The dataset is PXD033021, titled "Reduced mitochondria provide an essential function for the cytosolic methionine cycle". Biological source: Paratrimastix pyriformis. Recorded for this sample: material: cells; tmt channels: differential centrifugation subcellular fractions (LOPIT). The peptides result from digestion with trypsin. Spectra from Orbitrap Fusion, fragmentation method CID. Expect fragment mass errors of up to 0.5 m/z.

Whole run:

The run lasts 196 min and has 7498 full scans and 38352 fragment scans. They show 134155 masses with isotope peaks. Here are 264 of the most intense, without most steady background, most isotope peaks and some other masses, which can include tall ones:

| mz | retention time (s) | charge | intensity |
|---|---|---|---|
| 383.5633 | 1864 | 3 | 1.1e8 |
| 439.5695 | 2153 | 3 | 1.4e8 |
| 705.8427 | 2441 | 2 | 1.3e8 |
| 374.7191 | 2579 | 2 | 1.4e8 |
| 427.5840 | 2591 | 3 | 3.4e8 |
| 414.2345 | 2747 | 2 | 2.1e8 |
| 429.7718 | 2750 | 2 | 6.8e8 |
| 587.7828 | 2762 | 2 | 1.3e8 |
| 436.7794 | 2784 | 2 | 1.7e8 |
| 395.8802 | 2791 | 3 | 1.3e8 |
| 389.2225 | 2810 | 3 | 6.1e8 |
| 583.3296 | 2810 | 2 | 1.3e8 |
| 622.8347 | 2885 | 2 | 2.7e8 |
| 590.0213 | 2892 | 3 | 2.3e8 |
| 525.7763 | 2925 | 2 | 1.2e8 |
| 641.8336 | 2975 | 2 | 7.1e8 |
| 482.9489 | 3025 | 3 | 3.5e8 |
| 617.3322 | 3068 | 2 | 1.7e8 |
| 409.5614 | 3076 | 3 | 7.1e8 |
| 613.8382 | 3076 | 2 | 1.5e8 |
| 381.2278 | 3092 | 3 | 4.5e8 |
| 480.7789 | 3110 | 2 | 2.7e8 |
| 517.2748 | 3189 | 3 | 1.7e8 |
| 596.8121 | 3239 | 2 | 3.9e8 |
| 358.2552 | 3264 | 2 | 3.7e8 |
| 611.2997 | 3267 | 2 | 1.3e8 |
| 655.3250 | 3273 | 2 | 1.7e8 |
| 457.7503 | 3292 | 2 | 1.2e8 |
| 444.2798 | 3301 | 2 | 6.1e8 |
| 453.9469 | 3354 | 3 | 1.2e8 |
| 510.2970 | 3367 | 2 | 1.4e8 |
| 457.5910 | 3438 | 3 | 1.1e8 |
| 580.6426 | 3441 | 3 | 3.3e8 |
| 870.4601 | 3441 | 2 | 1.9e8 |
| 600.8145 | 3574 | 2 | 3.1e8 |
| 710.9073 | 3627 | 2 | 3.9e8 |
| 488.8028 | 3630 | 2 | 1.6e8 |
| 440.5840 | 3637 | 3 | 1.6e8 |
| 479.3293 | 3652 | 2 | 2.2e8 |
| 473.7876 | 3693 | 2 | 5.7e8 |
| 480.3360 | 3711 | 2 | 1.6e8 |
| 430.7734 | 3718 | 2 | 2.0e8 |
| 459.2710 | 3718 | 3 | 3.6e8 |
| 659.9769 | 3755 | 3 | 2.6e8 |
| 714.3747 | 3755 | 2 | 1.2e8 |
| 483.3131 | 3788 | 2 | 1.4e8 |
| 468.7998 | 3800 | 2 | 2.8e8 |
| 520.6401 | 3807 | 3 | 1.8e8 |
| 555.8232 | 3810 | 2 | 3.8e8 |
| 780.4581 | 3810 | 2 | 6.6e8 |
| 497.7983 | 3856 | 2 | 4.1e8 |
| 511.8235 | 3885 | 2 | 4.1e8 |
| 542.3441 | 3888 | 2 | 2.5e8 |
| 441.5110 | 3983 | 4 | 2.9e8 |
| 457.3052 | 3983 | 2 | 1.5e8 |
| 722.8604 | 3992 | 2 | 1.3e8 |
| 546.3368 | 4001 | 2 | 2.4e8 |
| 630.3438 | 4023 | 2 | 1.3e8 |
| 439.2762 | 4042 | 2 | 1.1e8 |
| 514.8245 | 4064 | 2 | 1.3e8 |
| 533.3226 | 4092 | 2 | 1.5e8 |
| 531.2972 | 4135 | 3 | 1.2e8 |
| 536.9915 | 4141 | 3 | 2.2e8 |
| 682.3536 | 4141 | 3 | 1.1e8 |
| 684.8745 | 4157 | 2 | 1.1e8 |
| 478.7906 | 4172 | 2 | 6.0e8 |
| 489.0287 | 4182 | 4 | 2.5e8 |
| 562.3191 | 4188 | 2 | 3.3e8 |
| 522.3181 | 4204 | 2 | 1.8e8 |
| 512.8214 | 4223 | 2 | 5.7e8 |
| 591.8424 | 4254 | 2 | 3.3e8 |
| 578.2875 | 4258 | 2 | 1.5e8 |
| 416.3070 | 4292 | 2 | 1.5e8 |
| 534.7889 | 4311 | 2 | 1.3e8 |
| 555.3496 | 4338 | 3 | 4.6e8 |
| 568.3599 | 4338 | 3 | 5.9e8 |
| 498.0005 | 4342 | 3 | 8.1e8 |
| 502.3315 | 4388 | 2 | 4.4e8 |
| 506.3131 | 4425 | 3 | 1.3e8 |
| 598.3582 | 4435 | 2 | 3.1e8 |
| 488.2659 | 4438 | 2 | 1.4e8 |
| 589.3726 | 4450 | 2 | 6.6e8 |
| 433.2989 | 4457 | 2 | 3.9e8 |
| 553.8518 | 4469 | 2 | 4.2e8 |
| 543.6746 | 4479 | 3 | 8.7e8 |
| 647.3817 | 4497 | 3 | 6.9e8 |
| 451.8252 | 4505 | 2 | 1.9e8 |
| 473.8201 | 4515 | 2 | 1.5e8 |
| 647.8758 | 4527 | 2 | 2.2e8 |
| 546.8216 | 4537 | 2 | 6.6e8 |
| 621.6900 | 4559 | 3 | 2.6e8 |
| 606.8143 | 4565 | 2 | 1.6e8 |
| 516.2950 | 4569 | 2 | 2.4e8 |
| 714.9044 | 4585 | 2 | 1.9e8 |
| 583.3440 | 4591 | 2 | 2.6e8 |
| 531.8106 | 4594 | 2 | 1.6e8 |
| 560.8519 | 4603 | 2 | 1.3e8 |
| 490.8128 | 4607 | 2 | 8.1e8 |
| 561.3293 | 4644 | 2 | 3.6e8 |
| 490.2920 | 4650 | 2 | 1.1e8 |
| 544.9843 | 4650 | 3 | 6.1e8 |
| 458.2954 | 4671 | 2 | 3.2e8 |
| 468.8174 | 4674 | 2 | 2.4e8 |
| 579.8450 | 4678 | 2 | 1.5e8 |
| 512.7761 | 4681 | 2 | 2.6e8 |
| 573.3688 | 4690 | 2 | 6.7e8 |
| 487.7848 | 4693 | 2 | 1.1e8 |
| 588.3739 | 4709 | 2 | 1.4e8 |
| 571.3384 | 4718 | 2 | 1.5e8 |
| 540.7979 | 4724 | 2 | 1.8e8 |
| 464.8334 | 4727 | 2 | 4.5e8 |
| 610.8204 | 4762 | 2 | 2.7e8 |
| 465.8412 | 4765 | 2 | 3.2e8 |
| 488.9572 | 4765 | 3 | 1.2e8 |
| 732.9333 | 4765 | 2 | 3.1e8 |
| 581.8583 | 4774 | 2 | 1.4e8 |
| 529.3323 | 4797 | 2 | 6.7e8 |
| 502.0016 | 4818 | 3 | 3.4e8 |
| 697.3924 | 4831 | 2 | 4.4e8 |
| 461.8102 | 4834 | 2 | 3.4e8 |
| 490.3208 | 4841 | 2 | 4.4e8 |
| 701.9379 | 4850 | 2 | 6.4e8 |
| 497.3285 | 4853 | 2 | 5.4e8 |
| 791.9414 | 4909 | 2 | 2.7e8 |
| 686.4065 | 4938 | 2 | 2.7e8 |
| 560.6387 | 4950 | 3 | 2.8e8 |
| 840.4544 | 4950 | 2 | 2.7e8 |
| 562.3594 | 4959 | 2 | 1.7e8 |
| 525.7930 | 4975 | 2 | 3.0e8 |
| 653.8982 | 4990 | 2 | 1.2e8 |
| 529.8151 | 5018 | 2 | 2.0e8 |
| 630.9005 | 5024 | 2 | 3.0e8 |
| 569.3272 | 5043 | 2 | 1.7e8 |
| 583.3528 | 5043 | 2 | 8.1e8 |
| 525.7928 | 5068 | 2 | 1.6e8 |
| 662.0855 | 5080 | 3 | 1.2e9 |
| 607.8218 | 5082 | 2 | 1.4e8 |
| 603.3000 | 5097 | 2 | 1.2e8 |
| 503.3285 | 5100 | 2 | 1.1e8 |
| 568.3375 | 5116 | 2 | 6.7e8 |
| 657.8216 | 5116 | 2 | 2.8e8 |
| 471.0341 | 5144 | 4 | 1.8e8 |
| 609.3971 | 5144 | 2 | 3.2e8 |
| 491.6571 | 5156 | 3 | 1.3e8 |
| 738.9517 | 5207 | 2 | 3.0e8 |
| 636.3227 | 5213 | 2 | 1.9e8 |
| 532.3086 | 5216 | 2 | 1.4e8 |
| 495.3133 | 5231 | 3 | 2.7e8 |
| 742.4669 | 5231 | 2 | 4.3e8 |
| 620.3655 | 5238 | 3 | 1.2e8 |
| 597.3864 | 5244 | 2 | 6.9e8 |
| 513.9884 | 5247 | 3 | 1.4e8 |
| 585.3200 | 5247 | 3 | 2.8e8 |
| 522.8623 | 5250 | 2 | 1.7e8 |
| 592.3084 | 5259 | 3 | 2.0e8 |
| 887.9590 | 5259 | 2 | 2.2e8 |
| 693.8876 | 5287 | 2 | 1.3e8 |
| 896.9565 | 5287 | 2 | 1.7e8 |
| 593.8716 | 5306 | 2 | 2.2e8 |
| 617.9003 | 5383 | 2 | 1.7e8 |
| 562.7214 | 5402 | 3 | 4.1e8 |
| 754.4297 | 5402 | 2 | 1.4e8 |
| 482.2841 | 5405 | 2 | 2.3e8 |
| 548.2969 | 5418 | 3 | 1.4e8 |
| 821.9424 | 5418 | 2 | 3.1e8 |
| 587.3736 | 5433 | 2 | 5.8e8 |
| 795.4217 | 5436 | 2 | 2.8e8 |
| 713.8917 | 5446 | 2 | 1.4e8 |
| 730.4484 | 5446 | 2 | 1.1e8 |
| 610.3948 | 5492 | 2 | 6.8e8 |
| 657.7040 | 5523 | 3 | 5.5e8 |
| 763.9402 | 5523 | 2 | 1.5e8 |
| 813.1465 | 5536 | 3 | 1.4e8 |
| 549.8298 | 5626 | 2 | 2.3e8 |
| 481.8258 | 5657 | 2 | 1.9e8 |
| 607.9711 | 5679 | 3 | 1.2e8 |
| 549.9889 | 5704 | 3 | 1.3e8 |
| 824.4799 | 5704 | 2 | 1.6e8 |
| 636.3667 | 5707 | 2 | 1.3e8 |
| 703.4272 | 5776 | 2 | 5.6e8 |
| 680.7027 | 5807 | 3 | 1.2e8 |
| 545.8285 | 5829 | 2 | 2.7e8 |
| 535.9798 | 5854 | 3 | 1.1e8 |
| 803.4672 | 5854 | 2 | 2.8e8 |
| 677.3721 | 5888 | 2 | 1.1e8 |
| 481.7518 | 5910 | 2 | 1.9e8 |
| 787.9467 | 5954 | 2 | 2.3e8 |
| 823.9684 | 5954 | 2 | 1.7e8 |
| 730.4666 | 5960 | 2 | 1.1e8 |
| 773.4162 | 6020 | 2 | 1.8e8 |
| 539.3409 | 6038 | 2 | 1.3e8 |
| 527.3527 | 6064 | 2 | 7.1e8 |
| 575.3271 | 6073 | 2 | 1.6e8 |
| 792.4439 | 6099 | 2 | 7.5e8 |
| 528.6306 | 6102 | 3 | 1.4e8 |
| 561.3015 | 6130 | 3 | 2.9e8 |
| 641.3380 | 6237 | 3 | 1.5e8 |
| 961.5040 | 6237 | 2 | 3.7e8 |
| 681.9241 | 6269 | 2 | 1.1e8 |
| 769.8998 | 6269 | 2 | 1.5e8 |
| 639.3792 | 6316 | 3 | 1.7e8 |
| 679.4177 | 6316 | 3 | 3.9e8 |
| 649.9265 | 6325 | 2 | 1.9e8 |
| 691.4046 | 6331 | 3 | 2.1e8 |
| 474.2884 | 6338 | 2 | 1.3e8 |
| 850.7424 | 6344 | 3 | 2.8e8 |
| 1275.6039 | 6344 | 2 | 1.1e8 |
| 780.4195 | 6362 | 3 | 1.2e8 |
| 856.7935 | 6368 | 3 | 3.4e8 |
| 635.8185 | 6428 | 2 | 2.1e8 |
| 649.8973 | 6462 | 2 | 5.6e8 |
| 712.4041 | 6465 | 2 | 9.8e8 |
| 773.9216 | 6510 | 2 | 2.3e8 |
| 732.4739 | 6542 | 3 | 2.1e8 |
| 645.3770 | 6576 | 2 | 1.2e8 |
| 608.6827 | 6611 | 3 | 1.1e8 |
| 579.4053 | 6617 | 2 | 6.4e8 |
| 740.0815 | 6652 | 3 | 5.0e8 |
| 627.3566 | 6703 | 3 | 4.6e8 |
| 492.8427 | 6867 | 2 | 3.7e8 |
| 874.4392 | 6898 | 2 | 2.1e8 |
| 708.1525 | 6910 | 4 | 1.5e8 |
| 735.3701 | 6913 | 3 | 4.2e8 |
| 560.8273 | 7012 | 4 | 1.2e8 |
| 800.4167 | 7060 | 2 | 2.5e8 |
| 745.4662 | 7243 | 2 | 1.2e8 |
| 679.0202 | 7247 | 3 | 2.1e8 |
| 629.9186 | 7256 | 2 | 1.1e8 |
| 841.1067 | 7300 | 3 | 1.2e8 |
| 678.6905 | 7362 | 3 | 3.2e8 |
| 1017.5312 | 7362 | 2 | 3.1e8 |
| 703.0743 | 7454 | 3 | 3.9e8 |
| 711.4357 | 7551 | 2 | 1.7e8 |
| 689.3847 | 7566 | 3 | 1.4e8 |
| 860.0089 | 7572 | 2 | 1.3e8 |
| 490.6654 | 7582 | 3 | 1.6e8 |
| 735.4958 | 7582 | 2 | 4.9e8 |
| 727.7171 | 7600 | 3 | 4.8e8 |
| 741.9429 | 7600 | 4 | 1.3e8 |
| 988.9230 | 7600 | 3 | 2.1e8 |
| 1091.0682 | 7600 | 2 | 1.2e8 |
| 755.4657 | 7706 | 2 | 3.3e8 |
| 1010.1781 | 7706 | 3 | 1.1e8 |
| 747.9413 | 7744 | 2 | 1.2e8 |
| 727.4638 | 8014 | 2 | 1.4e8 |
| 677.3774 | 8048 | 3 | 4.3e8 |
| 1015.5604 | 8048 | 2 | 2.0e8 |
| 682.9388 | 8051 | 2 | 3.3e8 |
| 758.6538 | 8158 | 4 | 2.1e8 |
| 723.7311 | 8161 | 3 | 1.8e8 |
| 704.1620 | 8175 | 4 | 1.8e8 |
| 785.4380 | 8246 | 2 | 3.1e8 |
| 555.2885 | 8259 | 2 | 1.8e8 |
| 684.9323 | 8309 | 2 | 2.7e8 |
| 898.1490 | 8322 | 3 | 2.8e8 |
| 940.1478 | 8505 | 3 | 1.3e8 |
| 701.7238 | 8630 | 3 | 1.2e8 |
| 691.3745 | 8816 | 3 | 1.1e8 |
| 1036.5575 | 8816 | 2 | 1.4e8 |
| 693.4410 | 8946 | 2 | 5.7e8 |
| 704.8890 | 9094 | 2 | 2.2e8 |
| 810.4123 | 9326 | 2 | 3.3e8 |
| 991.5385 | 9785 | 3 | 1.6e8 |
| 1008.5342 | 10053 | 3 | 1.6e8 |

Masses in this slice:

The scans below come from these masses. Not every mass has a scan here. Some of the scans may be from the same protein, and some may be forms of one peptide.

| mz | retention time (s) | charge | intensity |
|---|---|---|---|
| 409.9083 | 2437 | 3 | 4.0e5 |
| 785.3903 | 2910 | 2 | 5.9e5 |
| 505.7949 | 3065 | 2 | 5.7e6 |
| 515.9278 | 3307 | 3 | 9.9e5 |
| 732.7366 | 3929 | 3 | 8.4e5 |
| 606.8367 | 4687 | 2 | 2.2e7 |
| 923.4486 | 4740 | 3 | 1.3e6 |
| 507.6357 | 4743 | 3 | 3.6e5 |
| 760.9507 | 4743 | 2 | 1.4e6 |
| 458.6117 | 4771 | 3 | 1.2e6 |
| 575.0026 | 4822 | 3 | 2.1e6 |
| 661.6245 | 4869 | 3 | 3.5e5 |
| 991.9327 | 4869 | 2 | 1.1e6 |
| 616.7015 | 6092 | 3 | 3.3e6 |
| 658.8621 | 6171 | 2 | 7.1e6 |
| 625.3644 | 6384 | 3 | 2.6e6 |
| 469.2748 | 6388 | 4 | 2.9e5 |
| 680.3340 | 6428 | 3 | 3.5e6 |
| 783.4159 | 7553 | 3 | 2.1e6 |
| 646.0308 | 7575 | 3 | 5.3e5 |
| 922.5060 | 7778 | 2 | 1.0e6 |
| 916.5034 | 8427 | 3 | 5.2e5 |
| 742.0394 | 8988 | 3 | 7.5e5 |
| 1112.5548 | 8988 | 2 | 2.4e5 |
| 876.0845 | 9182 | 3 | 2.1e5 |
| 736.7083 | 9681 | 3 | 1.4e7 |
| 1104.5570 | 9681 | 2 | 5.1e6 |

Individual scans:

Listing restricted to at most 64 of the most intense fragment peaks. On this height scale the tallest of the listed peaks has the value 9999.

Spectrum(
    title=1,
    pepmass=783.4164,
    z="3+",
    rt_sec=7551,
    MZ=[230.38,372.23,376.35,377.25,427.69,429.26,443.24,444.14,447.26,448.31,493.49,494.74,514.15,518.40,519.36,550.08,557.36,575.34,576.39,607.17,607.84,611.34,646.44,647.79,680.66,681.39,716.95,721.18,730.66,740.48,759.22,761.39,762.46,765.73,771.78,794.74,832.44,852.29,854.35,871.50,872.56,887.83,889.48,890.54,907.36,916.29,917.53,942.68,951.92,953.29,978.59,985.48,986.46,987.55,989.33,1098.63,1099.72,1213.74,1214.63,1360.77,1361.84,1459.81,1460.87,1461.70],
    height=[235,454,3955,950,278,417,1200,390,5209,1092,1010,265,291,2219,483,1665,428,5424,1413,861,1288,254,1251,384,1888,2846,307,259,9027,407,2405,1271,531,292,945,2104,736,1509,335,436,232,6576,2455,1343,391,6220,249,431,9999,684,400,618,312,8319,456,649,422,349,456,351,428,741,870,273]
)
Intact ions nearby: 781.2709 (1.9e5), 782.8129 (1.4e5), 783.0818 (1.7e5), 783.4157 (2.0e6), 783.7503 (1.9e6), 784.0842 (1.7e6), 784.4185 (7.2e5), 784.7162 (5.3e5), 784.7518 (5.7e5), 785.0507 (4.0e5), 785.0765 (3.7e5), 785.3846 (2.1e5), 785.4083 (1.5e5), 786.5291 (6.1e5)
Top hit: [TMT6plex]-AAAPAENMIDFVGADAGAAK[TMT6plex] - firm, 99%
Labelled peaks: 372.23: b2, 376.35: y1, 377.25: y1 13C, 429.26: y2-H2O, 443.24: b3, 444.14: b3 13C, 447.26: y2, 448.31: y2 13C, 493.49: b8++, 494.74: y9++, 518.40: y3, 519.36: y3 13C, 557.36: y4-H2O, 575.34: y4, 576.39: y4 13C, 607.17: b10++, 611.34: b5, 646.44: y5, 680.66: b11++, 730.66: b12++, 740.48: b6, 759.22: b13++, 761.39: y6, 762.46: y6 13C, 794.74: b14++, 832.44: y7, 852.29: b15++, 854.35: b7, 871.50: y8-H2O, 872.56: y8-H2O 13C, 887.83: b16++, 889.48: y8, 890.54: y8 13C, 916.29: b17++, 951.92: b18++, 985.48: b8, 986.46: b8 13C, 1098.63: b9, 1099.72: b9 13C, 1360.77: b11, 1459.81: b12

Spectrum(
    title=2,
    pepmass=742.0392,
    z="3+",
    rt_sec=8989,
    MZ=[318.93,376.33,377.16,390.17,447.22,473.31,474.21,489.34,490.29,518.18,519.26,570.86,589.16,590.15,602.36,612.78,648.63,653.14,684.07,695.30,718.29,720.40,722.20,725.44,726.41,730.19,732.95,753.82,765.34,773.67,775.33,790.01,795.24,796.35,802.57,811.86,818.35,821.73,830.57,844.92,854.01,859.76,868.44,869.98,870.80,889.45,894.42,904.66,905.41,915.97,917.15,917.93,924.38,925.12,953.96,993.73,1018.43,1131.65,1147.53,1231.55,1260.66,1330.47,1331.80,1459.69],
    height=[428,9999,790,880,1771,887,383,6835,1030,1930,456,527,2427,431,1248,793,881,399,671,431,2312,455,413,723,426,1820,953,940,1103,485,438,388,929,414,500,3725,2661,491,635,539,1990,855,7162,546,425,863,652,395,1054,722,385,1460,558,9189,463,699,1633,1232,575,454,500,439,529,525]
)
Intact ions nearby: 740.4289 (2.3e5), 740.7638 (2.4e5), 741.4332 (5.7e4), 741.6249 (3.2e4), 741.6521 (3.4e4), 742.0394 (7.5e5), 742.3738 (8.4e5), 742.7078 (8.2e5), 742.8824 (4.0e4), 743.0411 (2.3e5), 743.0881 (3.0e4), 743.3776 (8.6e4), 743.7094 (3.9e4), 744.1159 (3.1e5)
Top hit: [Acetyl]-M[Oxidation]EAGAAEGDNQVVEYLLK[TMT6plex] - firm, 99%
Labelled peaks: 318.93: b2, 376.33: y1, 377.16: y1 13C, 390.17: b3, 447.22: b4, 489.34: y2, 490.29: y2 13C, 518.18: b5, 519.26: b5 13C, 589.16: b6, 590.15: b6 13C, 602.36: y3, 718.29: b7, 725.44: y10++, 730.19: b14++, 753.82: y11++, 765.34: y4, 775.33: b8, 811.86: b15++, 818.35: y12++, 854.01: y13++, 868.44: b16++, 889.45: y14++, 894.42: y5, 915.97: b17-H2O++, 917.93: y15++, 925.12: b17++, 993.73: y6, 1018.43: y17++, 1231.55: b12, 1330.47: b13, 1459.69: b14

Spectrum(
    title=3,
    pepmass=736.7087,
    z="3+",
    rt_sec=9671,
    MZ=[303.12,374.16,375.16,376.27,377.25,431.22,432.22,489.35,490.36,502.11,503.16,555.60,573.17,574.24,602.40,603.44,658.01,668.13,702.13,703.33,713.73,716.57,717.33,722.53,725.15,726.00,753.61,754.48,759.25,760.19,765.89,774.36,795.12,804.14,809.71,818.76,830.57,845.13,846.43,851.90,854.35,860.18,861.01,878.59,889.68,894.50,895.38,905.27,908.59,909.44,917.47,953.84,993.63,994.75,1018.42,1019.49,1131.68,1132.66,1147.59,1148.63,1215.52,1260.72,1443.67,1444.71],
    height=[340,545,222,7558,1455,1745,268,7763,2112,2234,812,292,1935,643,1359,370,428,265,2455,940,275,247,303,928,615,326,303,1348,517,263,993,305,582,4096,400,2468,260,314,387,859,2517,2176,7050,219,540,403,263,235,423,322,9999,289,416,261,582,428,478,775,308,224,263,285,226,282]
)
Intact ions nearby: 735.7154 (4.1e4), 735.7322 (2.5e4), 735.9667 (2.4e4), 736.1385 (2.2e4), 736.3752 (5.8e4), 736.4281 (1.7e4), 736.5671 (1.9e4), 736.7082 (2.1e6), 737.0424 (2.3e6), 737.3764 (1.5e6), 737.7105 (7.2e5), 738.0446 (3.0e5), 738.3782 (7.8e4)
Relative to scan 2, the neutral mass is about 15.99 Da lighter. The peaks in common include that scan's y1, y2, y3, y5, y6, y12++, y13++ and y14++. Shifted by that mass: that scan's b2 to 303.12, b3 to 374.16, b4 to 431.22, b5 to 502.11, b6 to 573.17.
Top hit: [Acetyl]-MEAGAAEGDNQVVEYLLK[TMT6plex] - firm, 99%
Labelled peaks: 303.12: b2, 374.16: b3, 376.27: y1, 377.25: y1 13C, 431.22: b4, 432.22: b4 13C, 489.35: y2, 490.36: y2 13C, 502.11: b5, 503.16: b5 13C, 573.17: b6, 574.24: b6 13C, 602.40: y3, 603.44: y3 13C, 668.13: y9++, 702.13: b7, 722.53: b14++, 759.25: b8, 760.19: b8 13C, 804.14: b15++, 818.76: y12++, 854.35: y13++, 860.18: b16++, 889.68: y14++, 894.50: y5, 895.38: y5 13C, 993.63: y6, 994.75: y6 13C, 1215.52: b12, 1443.67: b14

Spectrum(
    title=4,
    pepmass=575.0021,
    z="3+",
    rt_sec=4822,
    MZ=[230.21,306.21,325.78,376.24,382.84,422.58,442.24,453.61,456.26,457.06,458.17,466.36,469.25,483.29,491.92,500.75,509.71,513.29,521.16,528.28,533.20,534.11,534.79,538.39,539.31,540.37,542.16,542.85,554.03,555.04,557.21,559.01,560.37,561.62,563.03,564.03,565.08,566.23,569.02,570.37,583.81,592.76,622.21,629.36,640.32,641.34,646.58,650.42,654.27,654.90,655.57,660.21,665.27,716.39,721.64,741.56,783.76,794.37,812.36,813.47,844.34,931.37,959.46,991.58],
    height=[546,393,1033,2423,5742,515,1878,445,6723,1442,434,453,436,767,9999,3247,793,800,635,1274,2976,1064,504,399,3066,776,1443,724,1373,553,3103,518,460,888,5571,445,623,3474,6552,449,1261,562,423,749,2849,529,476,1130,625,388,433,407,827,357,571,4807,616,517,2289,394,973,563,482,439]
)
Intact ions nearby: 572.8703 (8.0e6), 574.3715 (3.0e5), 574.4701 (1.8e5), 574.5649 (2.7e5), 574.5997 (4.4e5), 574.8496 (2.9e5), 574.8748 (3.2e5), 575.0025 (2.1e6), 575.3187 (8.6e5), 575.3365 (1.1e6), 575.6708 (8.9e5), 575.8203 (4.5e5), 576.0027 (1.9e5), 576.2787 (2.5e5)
Top hit: [TMT6plex]-VLAHNFATTYK[TMT6plex] - firm, 98%
Labelled peaks: 325.78: b4++, 376.24: y1, 382.84: b5++, 442.24: b2, 456.26: b6++, 491.92: b7++, 513.29: b3, 528.28: y7-H2O++, 533.20: b8-H2O++, 539.31: y2, 540.37: y2 13C, 542.16: b8++, 569.02: p-H2O+++, 583.81: b9-H2O++, 592.76: b9++, 640.32: y3, 650.42: b4, 665.27: b10-H2O++, 741.56: y4, 812.36: y5, 813.47: y5 13C, 959.46: y6

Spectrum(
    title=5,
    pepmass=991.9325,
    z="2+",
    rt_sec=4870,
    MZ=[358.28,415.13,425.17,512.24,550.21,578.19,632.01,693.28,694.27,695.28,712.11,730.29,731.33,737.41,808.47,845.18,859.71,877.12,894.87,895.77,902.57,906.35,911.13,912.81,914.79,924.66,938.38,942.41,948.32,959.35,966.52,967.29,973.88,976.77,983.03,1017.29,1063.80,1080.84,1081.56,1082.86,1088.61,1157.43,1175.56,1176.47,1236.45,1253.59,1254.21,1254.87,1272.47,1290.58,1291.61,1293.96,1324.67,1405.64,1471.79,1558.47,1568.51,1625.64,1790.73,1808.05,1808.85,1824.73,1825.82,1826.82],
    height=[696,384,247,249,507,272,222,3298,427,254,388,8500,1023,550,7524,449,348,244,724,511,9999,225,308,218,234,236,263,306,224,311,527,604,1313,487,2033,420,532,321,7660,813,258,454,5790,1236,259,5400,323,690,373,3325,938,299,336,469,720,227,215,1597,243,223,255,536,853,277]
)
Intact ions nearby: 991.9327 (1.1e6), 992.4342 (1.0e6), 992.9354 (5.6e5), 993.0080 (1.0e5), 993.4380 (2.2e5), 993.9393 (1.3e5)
Top hit: [TMT6plex]-QGYDDSADGDAFSSYR - firm, 99%
Labelled peaks: 358.28: b1, 425.17: y3, 512.24: y4, 693.28: b4, 694.27: b4 13C, 730.29: y6, 731.33: y6 13C, 808.47: b5, 902.57: y8, 966.52: b7, 983.03: p-H2O++, 1081.56: b8, 1088.61: y10, 1175.56: y11, 1176.47: y11 13C, 1253.59: b10, 1290.58: y12, 1291.61: y12 13C, 1324.67: b11, 1405.64: y13, 1471.79: b12, 1625.64: y15, 1790.73: b15-H2O, 1808.85: b15

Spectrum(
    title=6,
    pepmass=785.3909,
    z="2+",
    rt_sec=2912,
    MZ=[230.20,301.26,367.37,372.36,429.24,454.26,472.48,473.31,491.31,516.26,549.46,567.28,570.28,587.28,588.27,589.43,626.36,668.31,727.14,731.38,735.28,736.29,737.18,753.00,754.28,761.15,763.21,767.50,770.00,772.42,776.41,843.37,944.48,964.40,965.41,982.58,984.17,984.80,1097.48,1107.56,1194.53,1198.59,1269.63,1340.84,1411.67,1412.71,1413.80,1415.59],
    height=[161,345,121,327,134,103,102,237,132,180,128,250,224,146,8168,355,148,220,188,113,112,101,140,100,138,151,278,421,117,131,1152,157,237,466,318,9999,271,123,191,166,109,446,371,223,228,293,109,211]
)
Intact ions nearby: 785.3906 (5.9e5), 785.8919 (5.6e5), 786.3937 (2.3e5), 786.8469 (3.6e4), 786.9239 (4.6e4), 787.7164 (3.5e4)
Top hit: [TMT6plex]-AATDPSATYSNSR - firm, 99%
Labelled peaks: 301.26: b1, 372.36: b2, 473.31: b3, 570.28: b4-H2O, 588.27: b4, 589.43: b4 13C, 626.36: y5, 668.31: b5-NH3, 772.42: b6, 776.41: p-H2O++, 944.48: b8, 964.40: y9-H2O, 982.58: y9, 1107.56: b9, 1198.59: y11, 1269.63: y12

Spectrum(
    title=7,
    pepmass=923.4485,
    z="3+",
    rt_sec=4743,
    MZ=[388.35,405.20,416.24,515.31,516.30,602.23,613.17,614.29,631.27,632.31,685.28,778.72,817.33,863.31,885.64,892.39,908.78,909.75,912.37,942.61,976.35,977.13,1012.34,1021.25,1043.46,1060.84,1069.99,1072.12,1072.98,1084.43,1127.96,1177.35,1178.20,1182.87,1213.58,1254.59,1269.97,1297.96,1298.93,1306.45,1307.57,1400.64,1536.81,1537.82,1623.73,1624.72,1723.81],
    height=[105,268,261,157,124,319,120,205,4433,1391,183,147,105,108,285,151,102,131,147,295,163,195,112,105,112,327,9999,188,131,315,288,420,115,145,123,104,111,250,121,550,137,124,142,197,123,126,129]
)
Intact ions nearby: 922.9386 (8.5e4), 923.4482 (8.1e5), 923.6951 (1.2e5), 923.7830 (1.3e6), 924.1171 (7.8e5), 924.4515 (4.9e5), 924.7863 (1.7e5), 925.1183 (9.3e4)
Top hit: [TMT6plex]-WVSPGEAAGERPSTAPEADPETER - firm, 99%
Labelled peaks: 405.20: y3, 416.24: b1, 515.31: b2, 602.23: b3, 614.29: y5-NH3, 631.27: y5, 632.31: y5 13C, 885.64: b6, 942.61: y18++, 1069.99: b19++, 1127.96: y22++, 1177.35: y23++, 1297.96: b23++

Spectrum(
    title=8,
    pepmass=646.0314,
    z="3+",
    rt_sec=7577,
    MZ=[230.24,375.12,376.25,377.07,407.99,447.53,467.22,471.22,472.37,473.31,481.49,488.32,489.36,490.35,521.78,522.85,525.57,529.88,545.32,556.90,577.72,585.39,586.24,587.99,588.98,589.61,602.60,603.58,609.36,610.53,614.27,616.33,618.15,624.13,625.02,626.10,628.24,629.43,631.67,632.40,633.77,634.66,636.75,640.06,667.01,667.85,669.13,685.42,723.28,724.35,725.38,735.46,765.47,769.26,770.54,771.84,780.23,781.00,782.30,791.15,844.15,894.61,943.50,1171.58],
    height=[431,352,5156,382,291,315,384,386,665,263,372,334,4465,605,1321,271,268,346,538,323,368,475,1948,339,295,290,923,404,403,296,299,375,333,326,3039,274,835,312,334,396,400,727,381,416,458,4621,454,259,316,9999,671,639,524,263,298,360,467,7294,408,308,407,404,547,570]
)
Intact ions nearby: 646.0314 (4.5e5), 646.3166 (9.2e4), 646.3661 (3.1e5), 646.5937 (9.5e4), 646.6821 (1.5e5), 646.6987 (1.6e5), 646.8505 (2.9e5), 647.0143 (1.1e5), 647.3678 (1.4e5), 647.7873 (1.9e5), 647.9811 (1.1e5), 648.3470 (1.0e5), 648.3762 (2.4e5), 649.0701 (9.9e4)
Relative to scan 3, the neutral mass is about 272.03 Da lighter. Recurring here: that scan's y1, y2 and y5. Moved by the same mass, divided by the ion's charge: that scan's b12 to 943.50 (b7 here), b14 to 1171.58 (b9 here), b14++ to 586.24 (b9++ here), b16++ to 724.35 (b11++ here).
Top hit: [TMT6plex]-AEGDNQVVEYLLK[TMT6plex] - firm, 99%
Labelled peaks: 376.25: y1, 377.07: y1 13C, 489.36: y2, 490.35: y2 13C, 521.78: b8++, 585.39: y3-NH3, 586.24: b9++, 602.60: y3 or y8-NH3++, 667.85: b10++ or y9++, 724.35: b11++, 765.47: y4, 781.00: b12++, 894.61: y5, 943.50: b7, 1171.58: b9

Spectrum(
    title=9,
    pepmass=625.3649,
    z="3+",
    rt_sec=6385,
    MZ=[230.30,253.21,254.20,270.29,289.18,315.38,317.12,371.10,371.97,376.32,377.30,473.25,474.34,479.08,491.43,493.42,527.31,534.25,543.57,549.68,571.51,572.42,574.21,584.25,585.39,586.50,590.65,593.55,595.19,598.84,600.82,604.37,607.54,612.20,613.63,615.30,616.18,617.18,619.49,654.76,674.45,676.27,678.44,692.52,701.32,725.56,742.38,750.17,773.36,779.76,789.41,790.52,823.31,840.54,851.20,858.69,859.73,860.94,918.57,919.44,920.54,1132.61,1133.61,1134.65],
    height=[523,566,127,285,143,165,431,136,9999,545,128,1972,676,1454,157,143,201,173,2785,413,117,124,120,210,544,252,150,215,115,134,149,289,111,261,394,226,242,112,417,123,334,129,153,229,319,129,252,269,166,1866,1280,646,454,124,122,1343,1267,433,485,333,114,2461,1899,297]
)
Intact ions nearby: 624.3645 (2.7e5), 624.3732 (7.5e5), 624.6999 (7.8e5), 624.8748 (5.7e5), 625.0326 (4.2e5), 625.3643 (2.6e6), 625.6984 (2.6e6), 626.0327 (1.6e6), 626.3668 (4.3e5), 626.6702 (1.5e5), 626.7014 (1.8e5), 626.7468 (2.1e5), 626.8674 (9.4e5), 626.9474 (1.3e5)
Top hit: [TMT6plex]-SPLFDEVDLRPK[TMT6plex] - firm, 99%
Labelled peaks: 317.12: b1, 371.97: y4++, 376.32: y1, 377.30: y1 13C, 473.25: y2, 474.34: y2 13C, 479.08: y6++, 527.31: b3, 543.57: y7++, 619.49: p-H2O+++, 692.52: b10-H2O++, 701.32: b10++, 742.38: y4, 750.17: b11++, 779.76: y11++, 789.41: b5, 790.52: b5 13C, 918.57: b6, 919.44: b6 13C, 1132.61: b8, 1133.61: b8 13C

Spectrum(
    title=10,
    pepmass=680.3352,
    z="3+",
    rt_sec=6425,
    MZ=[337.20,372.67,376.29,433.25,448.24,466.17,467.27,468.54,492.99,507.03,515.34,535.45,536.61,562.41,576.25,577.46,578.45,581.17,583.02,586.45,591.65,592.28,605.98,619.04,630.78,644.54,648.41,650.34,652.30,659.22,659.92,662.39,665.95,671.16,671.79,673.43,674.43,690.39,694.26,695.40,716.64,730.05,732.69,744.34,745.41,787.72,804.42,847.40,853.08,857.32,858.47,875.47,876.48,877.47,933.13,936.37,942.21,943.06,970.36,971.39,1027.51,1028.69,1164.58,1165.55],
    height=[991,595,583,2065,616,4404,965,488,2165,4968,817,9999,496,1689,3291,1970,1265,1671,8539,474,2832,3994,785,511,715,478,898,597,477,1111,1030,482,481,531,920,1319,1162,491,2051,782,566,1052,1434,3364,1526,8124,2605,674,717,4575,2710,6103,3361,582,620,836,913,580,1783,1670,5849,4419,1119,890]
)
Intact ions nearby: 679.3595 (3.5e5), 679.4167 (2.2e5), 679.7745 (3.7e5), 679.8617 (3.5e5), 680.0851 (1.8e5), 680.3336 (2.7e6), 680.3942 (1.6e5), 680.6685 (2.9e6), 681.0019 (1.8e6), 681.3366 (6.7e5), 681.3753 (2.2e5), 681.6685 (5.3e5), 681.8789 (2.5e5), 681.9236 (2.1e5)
Top hit: [TMT6plex]-AFQPAMHGLYLDMC[Carbamidomethyl]R - firm, 99%
Labelled peaks: 337.20: b4++, 448.24: b2, 466.17: y3, 467.27: y3 13C, 507.03: b7++, 535.45: b8++, 576.25: b3, 581.17: y4, 583.02: y9++, 592.28: b9++, 648.41: y10++, 673.43: b4 or b10++, 694.26: y5, 695.40: y5 13C, 730.05: b11++, 732.69: y12++, 744.34: b5, 745.41: b5 13C, 787.72: b12++, 847.40: a6, 853.08: b13++, 857.32: y6, 858.47: y6 13C, 875.47: b6, 876.48: b6 13C, 933.13: b14++, 970.36: y7, 1027.51: y8, 1028.69: y8 13C, 1164.58: y9 or b9-H2O

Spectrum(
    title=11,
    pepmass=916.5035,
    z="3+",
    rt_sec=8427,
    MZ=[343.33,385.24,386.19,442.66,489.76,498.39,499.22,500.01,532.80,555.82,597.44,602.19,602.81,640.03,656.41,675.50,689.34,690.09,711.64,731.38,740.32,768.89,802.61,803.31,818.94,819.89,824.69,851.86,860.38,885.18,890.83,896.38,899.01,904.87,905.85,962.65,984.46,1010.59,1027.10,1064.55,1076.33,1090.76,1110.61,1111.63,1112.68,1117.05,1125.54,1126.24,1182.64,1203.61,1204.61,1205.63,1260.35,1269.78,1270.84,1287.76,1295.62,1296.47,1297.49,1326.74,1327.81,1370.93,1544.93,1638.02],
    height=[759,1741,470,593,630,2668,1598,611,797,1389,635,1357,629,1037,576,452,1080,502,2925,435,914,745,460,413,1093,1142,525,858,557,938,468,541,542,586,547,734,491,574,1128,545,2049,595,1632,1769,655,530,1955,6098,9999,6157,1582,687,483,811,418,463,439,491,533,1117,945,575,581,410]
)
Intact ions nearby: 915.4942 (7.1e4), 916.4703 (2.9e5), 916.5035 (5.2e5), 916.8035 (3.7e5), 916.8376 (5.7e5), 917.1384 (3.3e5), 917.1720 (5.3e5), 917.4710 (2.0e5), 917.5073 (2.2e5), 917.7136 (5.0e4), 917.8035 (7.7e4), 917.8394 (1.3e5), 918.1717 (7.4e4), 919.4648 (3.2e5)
Top hit: [TMT6plex]-DWHSELLPAVTGTTDAQVVLPLR - firm, 99%
Labelled peaks: 385.24: y3, 386.19: y3 13C, 442.66: b5++, 498.39: y4, 555.82: b7++, 597.44: y5, 640.03: b9++, 689.34: b10++, 818.94: b13++, 819.89: y16++, 824.69: y7, 962.65: b16++, 1010.59: y9, 1076.33: b18++, 1110.61: b7, 1111.63: y10, 1112.68: y10 13C, 1125.54: b19++, 1269.78: y12, 1270.84: y12 13C, 1370.93: y13, 1638.02: y16

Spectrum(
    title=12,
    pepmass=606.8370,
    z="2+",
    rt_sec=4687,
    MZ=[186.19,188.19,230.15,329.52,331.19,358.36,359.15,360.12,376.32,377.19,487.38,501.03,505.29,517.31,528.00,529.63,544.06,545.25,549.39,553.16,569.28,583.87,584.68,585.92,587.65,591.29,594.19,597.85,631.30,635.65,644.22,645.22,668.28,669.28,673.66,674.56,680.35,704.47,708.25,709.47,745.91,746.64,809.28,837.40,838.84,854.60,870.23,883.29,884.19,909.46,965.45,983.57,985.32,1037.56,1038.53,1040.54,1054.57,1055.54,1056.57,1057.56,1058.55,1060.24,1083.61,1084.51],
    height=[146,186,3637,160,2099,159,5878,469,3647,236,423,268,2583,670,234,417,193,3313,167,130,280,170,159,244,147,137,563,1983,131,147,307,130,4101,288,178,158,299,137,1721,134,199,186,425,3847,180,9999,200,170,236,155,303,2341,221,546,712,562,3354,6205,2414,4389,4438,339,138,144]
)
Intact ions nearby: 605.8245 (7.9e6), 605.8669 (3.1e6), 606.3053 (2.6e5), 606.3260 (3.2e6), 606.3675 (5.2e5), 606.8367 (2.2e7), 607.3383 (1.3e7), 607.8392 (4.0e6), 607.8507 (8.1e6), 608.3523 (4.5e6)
Top hit: no reliable match

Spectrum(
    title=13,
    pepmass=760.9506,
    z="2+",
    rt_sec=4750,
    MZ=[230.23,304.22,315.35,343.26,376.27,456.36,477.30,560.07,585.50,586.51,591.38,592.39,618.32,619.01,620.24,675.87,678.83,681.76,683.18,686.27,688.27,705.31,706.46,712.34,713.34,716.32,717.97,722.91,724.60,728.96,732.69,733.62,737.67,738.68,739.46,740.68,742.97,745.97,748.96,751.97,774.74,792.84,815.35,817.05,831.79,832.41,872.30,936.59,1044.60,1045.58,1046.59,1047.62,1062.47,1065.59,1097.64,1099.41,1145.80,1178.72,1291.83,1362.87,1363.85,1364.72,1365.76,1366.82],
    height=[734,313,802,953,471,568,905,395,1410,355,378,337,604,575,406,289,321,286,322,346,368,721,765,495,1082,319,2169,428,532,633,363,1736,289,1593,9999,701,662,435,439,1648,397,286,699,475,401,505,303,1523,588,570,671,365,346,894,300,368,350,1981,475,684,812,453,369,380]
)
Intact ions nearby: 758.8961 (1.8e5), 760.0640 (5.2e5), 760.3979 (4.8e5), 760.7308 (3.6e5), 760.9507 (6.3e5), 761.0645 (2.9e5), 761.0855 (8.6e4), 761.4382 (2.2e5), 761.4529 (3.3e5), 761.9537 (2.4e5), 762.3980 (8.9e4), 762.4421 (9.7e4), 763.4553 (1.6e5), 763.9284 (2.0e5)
Top hit: [TMT6plex]-ILETETQTK[TMT6plex] - firm, 99%
Labelled peaks: 315.35: a1, 343.26: b1, 376.27: y1, 456.36: b2, 477.30: y2, 585.50: b3, 586.51: b3 13C, 706.46: y4, 751.97: p-H2O++, 815.35: b5, 936.59: y6, 1044.60: b7, 1065.59: y7, 1145.80: b8, 1178.72: y8

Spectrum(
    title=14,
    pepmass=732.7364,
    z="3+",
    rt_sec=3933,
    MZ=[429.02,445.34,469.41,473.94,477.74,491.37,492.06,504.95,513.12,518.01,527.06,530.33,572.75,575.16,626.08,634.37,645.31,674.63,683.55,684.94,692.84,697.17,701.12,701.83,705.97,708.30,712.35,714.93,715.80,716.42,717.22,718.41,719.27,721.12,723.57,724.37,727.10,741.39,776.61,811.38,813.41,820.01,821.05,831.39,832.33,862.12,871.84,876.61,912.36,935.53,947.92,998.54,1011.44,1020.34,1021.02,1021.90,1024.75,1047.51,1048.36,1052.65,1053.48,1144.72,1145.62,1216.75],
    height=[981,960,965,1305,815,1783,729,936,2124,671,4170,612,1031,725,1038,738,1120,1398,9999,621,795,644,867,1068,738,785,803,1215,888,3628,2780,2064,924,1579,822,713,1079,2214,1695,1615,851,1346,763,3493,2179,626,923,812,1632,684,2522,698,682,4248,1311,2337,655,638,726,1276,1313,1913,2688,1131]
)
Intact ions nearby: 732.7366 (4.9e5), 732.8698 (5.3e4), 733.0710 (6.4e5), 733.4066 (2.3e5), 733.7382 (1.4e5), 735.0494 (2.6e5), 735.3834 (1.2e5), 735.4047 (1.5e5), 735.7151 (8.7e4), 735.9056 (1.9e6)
Top hit: [TMT6plex]-VARPVQTAPTDDASLAAQR - firm, 99%
Labelled peaks: 445.34: y4, 473.94: y9++, 491.37: b7++, 527.06: b8++, 572.75: y11++, 626.08: b10++, 645.31: y6, 674.63: b11-H2O++, 683.55: b11++, 716.42: y7, 727.10: p-H2O+++, 741.39: b12++, 776.61: b13++, 813.41: y8-H2O, 820.01: b14++, 831.39: y8, 832.33: y8 13C, 876.61: b15++, 912.36: b16++, 947.92: b17++, 1011.44: b18++, 1024.75: a8, 1047.51: y10, 1052.65: b8, 1144.72: y11

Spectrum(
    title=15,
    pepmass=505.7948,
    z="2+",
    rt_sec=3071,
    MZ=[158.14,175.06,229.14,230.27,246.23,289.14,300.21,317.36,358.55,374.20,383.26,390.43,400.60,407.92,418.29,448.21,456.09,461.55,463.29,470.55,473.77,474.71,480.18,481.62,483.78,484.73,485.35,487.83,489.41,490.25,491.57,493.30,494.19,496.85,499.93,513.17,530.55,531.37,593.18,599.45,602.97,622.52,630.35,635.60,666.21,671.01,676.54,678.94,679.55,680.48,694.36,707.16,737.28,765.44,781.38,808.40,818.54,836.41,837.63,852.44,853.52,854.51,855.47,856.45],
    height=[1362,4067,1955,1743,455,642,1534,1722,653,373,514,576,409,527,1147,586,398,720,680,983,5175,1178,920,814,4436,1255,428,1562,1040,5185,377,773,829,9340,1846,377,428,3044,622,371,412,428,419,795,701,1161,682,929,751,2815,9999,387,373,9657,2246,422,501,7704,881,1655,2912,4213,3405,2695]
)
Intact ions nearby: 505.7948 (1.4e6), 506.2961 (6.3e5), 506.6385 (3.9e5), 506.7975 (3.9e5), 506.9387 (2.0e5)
Top hit: [TMT6plex]-STLYAAR - firm, 99%
Labelled peaks: 158.14: y1-NH3, 175.06: y1, 229.14: y2-NH3, 246.23: y2, 289.14: a1, 300.21: y3-NH3, 317.36: y3 or b1, 418.29: b2, 463.29: y4-NH3, 480.18: y4, 496.85: p-H2O++, 531.37: b3, 694.36: y6, 765.44: b5, 818.54: b6-H2O, 836.41: b6

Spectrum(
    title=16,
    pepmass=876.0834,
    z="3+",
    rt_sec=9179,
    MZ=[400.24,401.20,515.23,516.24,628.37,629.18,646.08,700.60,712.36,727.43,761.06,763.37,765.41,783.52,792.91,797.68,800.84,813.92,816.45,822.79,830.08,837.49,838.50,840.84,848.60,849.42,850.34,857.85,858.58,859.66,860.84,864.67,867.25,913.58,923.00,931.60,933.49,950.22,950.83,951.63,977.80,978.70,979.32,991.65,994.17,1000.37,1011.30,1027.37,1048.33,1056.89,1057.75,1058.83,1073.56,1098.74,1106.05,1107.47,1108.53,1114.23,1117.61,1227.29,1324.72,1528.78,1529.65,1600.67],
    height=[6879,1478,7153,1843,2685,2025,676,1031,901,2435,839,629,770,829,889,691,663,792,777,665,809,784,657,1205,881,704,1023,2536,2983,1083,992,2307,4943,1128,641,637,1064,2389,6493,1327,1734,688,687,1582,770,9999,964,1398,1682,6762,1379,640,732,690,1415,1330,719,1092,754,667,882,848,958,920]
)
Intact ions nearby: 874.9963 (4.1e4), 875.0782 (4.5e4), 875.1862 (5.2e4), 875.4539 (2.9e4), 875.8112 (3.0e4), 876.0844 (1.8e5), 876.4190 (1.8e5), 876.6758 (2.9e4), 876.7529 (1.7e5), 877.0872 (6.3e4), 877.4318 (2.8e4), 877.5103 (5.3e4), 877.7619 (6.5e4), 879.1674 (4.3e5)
Top hit: [TMT6plex]-NVWADYEGC[Carbamidomethyl]GFANWVLDPQR - firm, 99%
Labelled peaks: 400.24: y3, 401.20: y3 13C, 515.23: y4, 516.24: y4 13C, 628.37: y5, 727.43: y6, 800.84: b12++, 848.60: b13-H2O++, 857.85: b13++, 913.58: y7, 950.83: b14++, 1000.37: b15++, 1056.89: b16++, 1098.74: y9, 1107.47: b7, 1108.53: b7 13C, 1114.23: b17++, 1324.72: b9, 1528.78: b11, 1529.65: b11 13C

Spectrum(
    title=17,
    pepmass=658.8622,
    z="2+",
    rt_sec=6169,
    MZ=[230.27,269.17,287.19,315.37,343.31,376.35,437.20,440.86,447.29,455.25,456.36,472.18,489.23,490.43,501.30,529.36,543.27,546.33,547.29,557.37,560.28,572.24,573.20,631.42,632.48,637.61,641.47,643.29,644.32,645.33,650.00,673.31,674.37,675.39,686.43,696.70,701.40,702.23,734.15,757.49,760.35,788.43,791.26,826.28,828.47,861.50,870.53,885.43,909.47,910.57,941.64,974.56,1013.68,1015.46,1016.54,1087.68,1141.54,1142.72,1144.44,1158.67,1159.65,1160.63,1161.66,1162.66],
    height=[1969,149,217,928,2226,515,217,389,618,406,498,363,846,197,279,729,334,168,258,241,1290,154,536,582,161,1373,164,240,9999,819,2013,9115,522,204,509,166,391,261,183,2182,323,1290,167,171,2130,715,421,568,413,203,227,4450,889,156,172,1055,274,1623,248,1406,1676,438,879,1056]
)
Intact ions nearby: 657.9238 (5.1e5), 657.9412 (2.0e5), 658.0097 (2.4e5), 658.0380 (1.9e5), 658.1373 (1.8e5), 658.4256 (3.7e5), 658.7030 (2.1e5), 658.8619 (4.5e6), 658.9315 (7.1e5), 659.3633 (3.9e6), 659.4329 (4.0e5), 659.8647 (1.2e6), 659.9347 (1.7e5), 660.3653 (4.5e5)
Top hit: [TMT6plex]-LWDIAGQER - firm, 99%
Labelled peaks: 287.19: y2-NH3, 315.37: a1, 343.31: b1, 472.18: y4-NH3, 489.23: y4, 490.43: y4 13C, 501.30: a2, 529.36: b2, 543.27: y5-NH3, 560.28: y5, 644.32: b3, 645.33: b3 13C, 650.00: p-H2O++, 673.31: y6, 674.37: y6 13C, 757.49: b4, 788.43: y7, 828.47: b5, 885.43: b6, 974.56: y8, 1013.68: b7, 1142.72: b8

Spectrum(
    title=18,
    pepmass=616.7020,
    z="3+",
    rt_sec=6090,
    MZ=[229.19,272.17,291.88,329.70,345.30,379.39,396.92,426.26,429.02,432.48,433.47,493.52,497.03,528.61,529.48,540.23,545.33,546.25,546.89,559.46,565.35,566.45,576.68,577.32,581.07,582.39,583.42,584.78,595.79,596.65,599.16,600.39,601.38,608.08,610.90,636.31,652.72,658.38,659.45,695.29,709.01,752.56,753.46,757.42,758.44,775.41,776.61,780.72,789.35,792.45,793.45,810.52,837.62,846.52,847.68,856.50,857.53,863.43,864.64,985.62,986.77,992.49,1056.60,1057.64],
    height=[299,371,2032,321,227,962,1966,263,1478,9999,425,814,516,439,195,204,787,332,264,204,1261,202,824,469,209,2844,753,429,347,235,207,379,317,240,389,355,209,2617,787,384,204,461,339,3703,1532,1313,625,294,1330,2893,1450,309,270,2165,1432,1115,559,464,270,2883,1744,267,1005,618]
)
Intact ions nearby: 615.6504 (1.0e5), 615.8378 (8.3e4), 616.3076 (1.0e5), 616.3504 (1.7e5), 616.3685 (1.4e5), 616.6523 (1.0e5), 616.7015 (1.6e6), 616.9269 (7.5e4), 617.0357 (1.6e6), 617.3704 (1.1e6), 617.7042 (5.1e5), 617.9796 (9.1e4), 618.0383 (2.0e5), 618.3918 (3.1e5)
Top hit: [TMT6plex]-DSILVVEAPLPGRPR - firm, 99%
Labelled peaks: 272.17: y2, 291.88: y5++, 345.30: b1, 379.39: b5++, 396.92: y7++, 432.48: y8++, 493.52: b7++, 545.33: b3, 565.35: y5-NH3, 566.45: y5-NH3 13C, 577.32: b9++, 582.39: y5, 583.42: y5 13C, 595.79: y11++, 658.38: b4, 659.45: b4 13C, 709.01: y13++, 752.56: y14++, 757.42: b5, 758.44: b5 13C, 775.41: y7-NH3, 776.61: y7-NH3 13C, 789.35: b13++, 792.45: y7, 793.45: y7 13C, 837.62: b14++, 846.52: y8-NH3, 847.68: y8-NH3 13C, 856.50: b6, 857.53: b6 13C, 863.43: y8, 985.62: b7, 986.77: b7 13C, 992.49: y9, 1056.60: b8, 1057.64: b8 13C

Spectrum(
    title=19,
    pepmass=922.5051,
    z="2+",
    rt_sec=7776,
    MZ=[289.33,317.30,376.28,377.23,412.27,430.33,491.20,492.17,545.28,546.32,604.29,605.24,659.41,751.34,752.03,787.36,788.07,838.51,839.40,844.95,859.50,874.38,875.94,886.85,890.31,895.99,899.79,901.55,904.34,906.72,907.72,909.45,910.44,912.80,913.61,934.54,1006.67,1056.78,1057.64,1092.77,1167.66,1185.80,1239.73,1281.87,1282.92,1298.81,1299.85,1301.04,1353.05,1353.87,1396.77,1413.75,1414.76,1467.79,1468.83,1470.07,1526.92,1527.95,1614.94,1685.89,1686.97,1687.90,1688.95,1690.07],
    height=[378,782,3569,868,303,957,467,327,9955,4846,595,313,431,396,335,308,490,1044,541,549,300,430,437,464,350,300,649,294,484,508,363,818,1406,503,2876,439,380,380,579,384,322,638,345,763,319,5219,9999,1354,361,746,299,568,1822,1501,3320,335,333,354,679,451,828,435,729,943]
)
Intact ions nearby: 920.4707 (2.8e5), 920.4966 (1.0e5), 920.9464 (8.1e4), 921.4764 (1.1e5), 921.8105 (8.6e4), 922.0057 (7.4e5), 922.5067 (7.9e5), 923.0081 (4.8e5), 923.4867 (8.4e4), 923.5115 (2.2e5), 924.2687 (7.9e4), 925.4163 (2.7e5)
Top hit: [TMT6plex]-VSENQVRQNEALAR with an M+1 precursor - speculative, 20%; [TMT6plex]-M[Oxidation]ADFGEIAFAVAK[TMT6plex] - speculative, 10%
Labelled peaks (first sequence): 412.27: y4-H2O, 430.33: y4, 545.28: b3, 546.32: b3 13C, 659.41: b4, 787.36: b5, 1056.78: y9, 1167.66: y10-NH3, 1298.81: y11, 1396.77: b10-NH3, 1413.75: b10, 1467.79: b11-NH3

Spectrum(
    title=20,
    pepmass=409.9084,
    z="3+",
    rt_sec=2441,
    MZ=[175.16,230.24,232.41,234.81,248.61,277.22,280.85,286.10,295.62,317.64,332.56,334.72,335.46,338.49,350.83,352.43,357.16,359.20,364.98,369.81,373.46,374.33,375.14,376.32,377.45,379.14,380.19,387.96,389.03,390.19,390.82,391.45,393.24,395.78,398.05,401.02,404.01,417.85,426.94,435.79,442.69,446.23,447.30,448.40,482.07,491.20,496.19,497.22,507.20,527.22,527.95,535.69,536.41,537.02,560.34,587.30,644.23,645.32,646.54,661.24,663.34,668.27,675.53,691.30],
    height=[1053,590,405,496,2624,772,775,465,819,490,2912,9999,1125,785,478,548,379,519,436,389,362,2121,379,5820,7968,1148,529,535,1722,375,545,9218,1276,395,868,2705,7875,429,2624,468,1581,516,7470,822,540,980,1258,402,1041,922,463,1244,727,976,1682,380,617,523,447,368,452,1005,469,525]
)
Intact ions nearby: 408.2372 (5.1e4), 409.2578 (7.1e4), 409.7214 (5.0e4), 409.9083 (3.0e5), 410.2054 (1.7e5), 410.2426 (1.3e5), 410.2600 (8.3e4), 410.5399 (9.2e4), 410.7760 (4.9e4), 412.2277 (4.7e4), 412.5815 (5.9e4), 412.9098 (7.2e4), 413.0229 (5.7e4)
Top hit: [TMT6plex]-EHGDLAK[TMT6plex] - firm, 99%
Labelled peaks: 248.61: b2++, 334.72: b4++, 376.32: y1, 391.45: b5++, 404.01: p-H2O+++, 426.94: b6++ or y6-NH3++, 447.30: y2, 448.40: y2 13C, 496.19: b2, 497.22: b2 13C, 560.34: y3, 668.27: b4

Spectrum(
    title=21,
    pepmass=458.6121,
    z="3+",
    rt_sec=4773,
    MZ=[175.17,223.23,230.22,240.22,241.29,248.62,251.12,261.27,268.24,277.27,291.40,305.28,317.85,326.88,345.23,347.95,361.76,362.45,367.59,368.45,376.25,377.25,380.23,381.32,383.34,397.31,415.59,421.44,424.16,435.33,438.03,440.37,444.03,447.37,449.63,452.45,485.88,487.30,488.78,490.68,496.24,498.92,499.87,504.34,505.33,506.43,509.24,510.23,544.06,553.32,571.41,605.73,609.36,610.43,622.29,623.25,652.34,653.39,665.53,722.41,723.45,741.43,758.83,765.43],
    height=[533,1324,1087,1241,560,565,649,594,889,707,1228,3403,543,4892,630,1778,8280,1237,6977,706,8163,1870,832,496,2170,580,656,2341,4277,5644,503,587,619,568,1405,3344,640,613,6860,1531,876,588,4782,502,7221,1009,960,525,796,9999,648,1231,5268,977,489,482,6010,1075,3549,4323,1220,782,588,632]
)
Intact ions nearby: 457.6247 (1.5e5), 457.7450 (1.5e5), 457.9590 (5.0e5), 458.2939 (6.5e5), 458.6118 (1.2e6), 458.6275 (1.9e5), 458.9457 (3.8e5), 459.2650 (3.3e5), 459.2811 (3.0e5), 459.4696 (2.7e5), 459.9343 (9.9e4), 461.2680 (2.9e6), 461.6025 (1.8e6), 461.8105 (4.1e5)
Top hit: [TMT6plex]-HELLFEK[TMT6plex] - firm, 98%
Labelled peaks: 248.62: b2++, 305.28: b3++, 326.88: y3++, 361.76: b4++, 376.25: y1, 377.25: y1 13C, 383.34: y4++, 435.33: b5++, 487.30: y2-H2O, 496.24: b2, 499.87: b6++, 504.34: y6++, 505.33: y2, 506.43: y2 13C, 609.36: b3, 610.43: b3 13C, 652.34: y3, 653.39: y3 13C, 722.41: b4, 723.45: b4 13C, 765.43: y4

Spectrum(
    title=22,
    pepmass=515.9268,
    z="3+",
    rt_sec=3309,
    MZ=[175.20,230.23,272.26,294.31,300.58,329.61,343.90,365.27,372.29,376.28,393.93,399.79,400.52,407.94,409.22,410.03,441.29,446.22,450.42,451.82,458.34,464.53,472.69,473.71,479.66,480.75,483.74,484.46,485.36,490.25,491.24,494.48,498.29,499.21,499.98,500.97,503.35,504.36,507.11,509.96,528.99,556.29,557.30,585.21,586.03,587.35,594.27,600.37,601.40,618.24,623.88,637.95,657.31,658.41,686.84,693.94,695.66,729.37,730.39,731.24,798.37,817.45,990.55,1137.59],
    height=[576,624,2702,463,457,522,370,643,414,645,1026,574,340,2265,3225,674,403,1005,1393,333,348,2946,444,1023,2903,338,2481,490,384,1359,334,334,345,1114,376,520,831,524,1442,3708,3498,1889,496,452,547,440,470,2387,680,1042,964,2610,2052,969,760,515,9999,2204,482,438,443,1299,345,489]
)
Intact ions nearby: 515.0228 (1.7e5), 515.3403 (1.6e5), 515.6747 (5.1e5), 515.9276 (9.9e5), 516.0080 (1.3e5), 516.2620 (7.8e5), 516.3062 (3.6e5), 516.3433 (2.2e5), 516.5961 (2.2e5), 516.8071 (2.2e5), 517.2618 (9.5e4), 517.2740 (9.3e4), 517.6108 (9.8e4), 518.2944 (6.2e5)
Top hit: [TMT6plex]-EVAAEC[Carbamidomethyl]TFHPR - firm, 99%
Labelled peaks: 175.20: y1, 272.26: y2, 365.27: b5++, 409.22: y3, 410.03: y3 13C, 458.34: b2, 473.71: y7++, 509.96: p-H2O+++, 556.29: y4, 557.30: y4 13C, 594.27: y10++, 600.37: b4, 601.40: b4 13C, 637.95: b9++, 657.31: y5, 658.41: y5 13C, 729.37: b5, 730.39: b5 13C, 817.45: y6, 990.55: b7, 1137.59: b8

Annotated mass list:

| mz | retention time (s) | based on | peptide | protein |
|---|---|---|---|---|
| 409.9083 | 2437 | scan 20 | [TMT6plex]-EHGDLAK[TMT6plex] | Uncharacterized protein (A0ABQ8UR90) |
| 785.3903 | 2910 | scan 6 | [TMT6plex]-AATDPSATYSNSR | Uncharacterized protein (A0ABQ8UD93) |
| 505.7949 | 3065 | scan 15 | [TMT6plex]-STLYAAR | Mannose-1-phosphate guanylyltransferase (A0ABQ8URW0) |
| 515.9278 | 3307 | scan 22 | [TMT6plex]-EVAAEC[Carbamidomethyl]TFHPR | Uncharacterized protein (A0ABQ8UKT0) |
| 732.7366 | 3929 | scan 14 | [TMT6plex]-VARPVQTAPTDDASLAAQR | Uncharacterized protein (A0ABQ8UKT0) |
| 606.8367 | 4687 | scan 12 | unknown | - |
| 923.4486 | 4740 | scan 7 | [TMT6plex]-WVSPGEAAGERPSTAPEADPETER | Uncharacterized protein (A0ABQ8UKT0) |
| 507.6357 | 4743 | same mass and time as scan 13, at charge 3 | [TMT6plex]-ILETETQTK[TMT6plex] | Ras-related protein Rab (A0ABQ8UNR5) |
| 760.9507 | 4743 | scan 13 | [TMT6plex]-ILETETQTK[TMT6plex] | Ras-related protein Rab (A0ABQ8UNR5) |
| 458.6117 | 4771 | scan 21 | [TMT6plex]-HELLFEK[TMT6plex] | Uncharacterized protein (A0ABQ8UKT0) |
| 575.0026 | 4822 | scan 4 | [TMT6plex]-VLAHNFATTYK[TMT6plex] | Uncharacterized protein (A0ABQ8UKT0) |
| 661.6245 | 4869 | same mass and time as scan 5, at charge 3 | [TMT6plex]-QGYDDSADGDAFSSYR | Uncharacterized protein (A0ABQ8UR90) |
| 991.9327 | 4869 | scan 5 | [TMT6plex]-QGYDDSADGDAFSSYR | Uncharacterized protein (A0ABQ8UR90) |
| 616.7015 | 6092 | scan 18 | [TMT6plex]-DSILVVEAPLPGRPR | Mannose-1-phosphate guanylyltransferase (A0ABQ8URW0) |
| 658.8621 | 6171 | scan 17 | [TMT6plex]-LWDIAGQER | Ras-related protein Rab (A0ABQ8UNR5) |
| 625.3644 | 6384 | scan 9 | [TMT6plex]-SPLFDEVDLRPK[TMT6plex] | Uncharacterized protein (A0ABQ8UR90) |
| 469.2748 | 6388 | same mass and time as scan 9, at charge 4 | [TMT6plex]-SPLFDEVDLRPK[TMT6plex] | Uncharacterized protein (A0ABQ8UR90) |
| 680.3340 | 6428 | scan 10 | [TMT6plex]-AFQPAMHGLYLDMC[Carbamidomethyl]R | Mannose-1-phosphate guanylyltransferase (A0ABQ8URW0) |
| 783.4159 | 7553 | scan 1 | [TMT6plex]-AAAPAENMIDFVGADAGAAK[TMT6plex] | Uncharacterized protein (A0ABQ8UR90) |
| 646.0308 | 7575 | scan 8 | [TMT6plex]-AEGDNQVVEYLLK[TMT6plex] | Ras-related protein Rab (A0ABQ8UNR5) |
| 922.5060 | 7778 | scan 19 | [TMT6plex]-VSENQVRQNEALAR with an M+1 precursor (only a guess) | - |
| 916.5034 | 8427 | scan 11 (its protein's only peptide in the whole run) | [TMT6plex]-DWHSELLPAVTGTTDAQVVLPLR | Uncharacterized protein (A0ABQ8UAP0) (rests on one peptide) |
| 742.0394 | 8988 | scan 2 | [Acetyl]-M[Oxidation]EAGAAEGDNQVVEYLLK[TMT6plex] | Ras-related protein Rab (A0ABQ8UNR5) |
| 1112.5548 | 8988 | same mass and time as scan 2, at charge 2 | [Acetyl]-M[Oxidation]EAGAAEGDNQVVEYLLK[TMT6plex] | Ras-related protein Rab (A0ABQ8UNR5) |
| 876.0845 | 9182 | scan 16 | [TMT6plex]-NVWADYEGC[Carbamidomethyl]GFANWVLDPQR | Uncharacterized protein (A0ABQ8UR90) |
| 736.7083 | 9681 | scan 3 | [Acetyl]-MEAGAAEGDNQVVEYLLK[TMT6plex] | Ras-related protein Rab (A0ABQ8UNR5) |
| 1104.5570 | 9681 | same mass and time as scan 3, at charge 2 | [Acetyl]-MEAGAAEGDNQVVEYLLK[TMT6plex] | Ras-related protein Rab (A0ABQ8UNR5) |

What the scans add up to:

- Scans 1, 5, 9, 16 and 20: 5 peptides of Uncharacterized protein (PAPYR_1766, A0ABQ8UR90). These scans cover residues 275-290, 295-314, 882-888, 1006-1017 and 1027-1046 of its 1503 residues.
- Scans 2, 3, 8, 13 and 17: 4 peptides of Ras-related protein Rab (PAPYR_3083, A0ABQ8UNR5). These scans cover residues 1-18, 70-78 and 184-192 of its 224 residues.
- Scans 4, 7, 14, 21 and 22: 5 peptides of Uncharacterized protein (PAPYR_5087, A0ABQ8UKT0). These scans cover residues 204-222, 364-374, 408-414, 485-508 and 699-709 of its 981 residues.
- Scans 10, 15 and 18: 3 peptides of Mannose-1-phosphate guanylyltransferase (PAPYR_3504, A0ABQ8URW0). These scans cover residues 152-158, 257-271 and 368-382 of its 482 residues.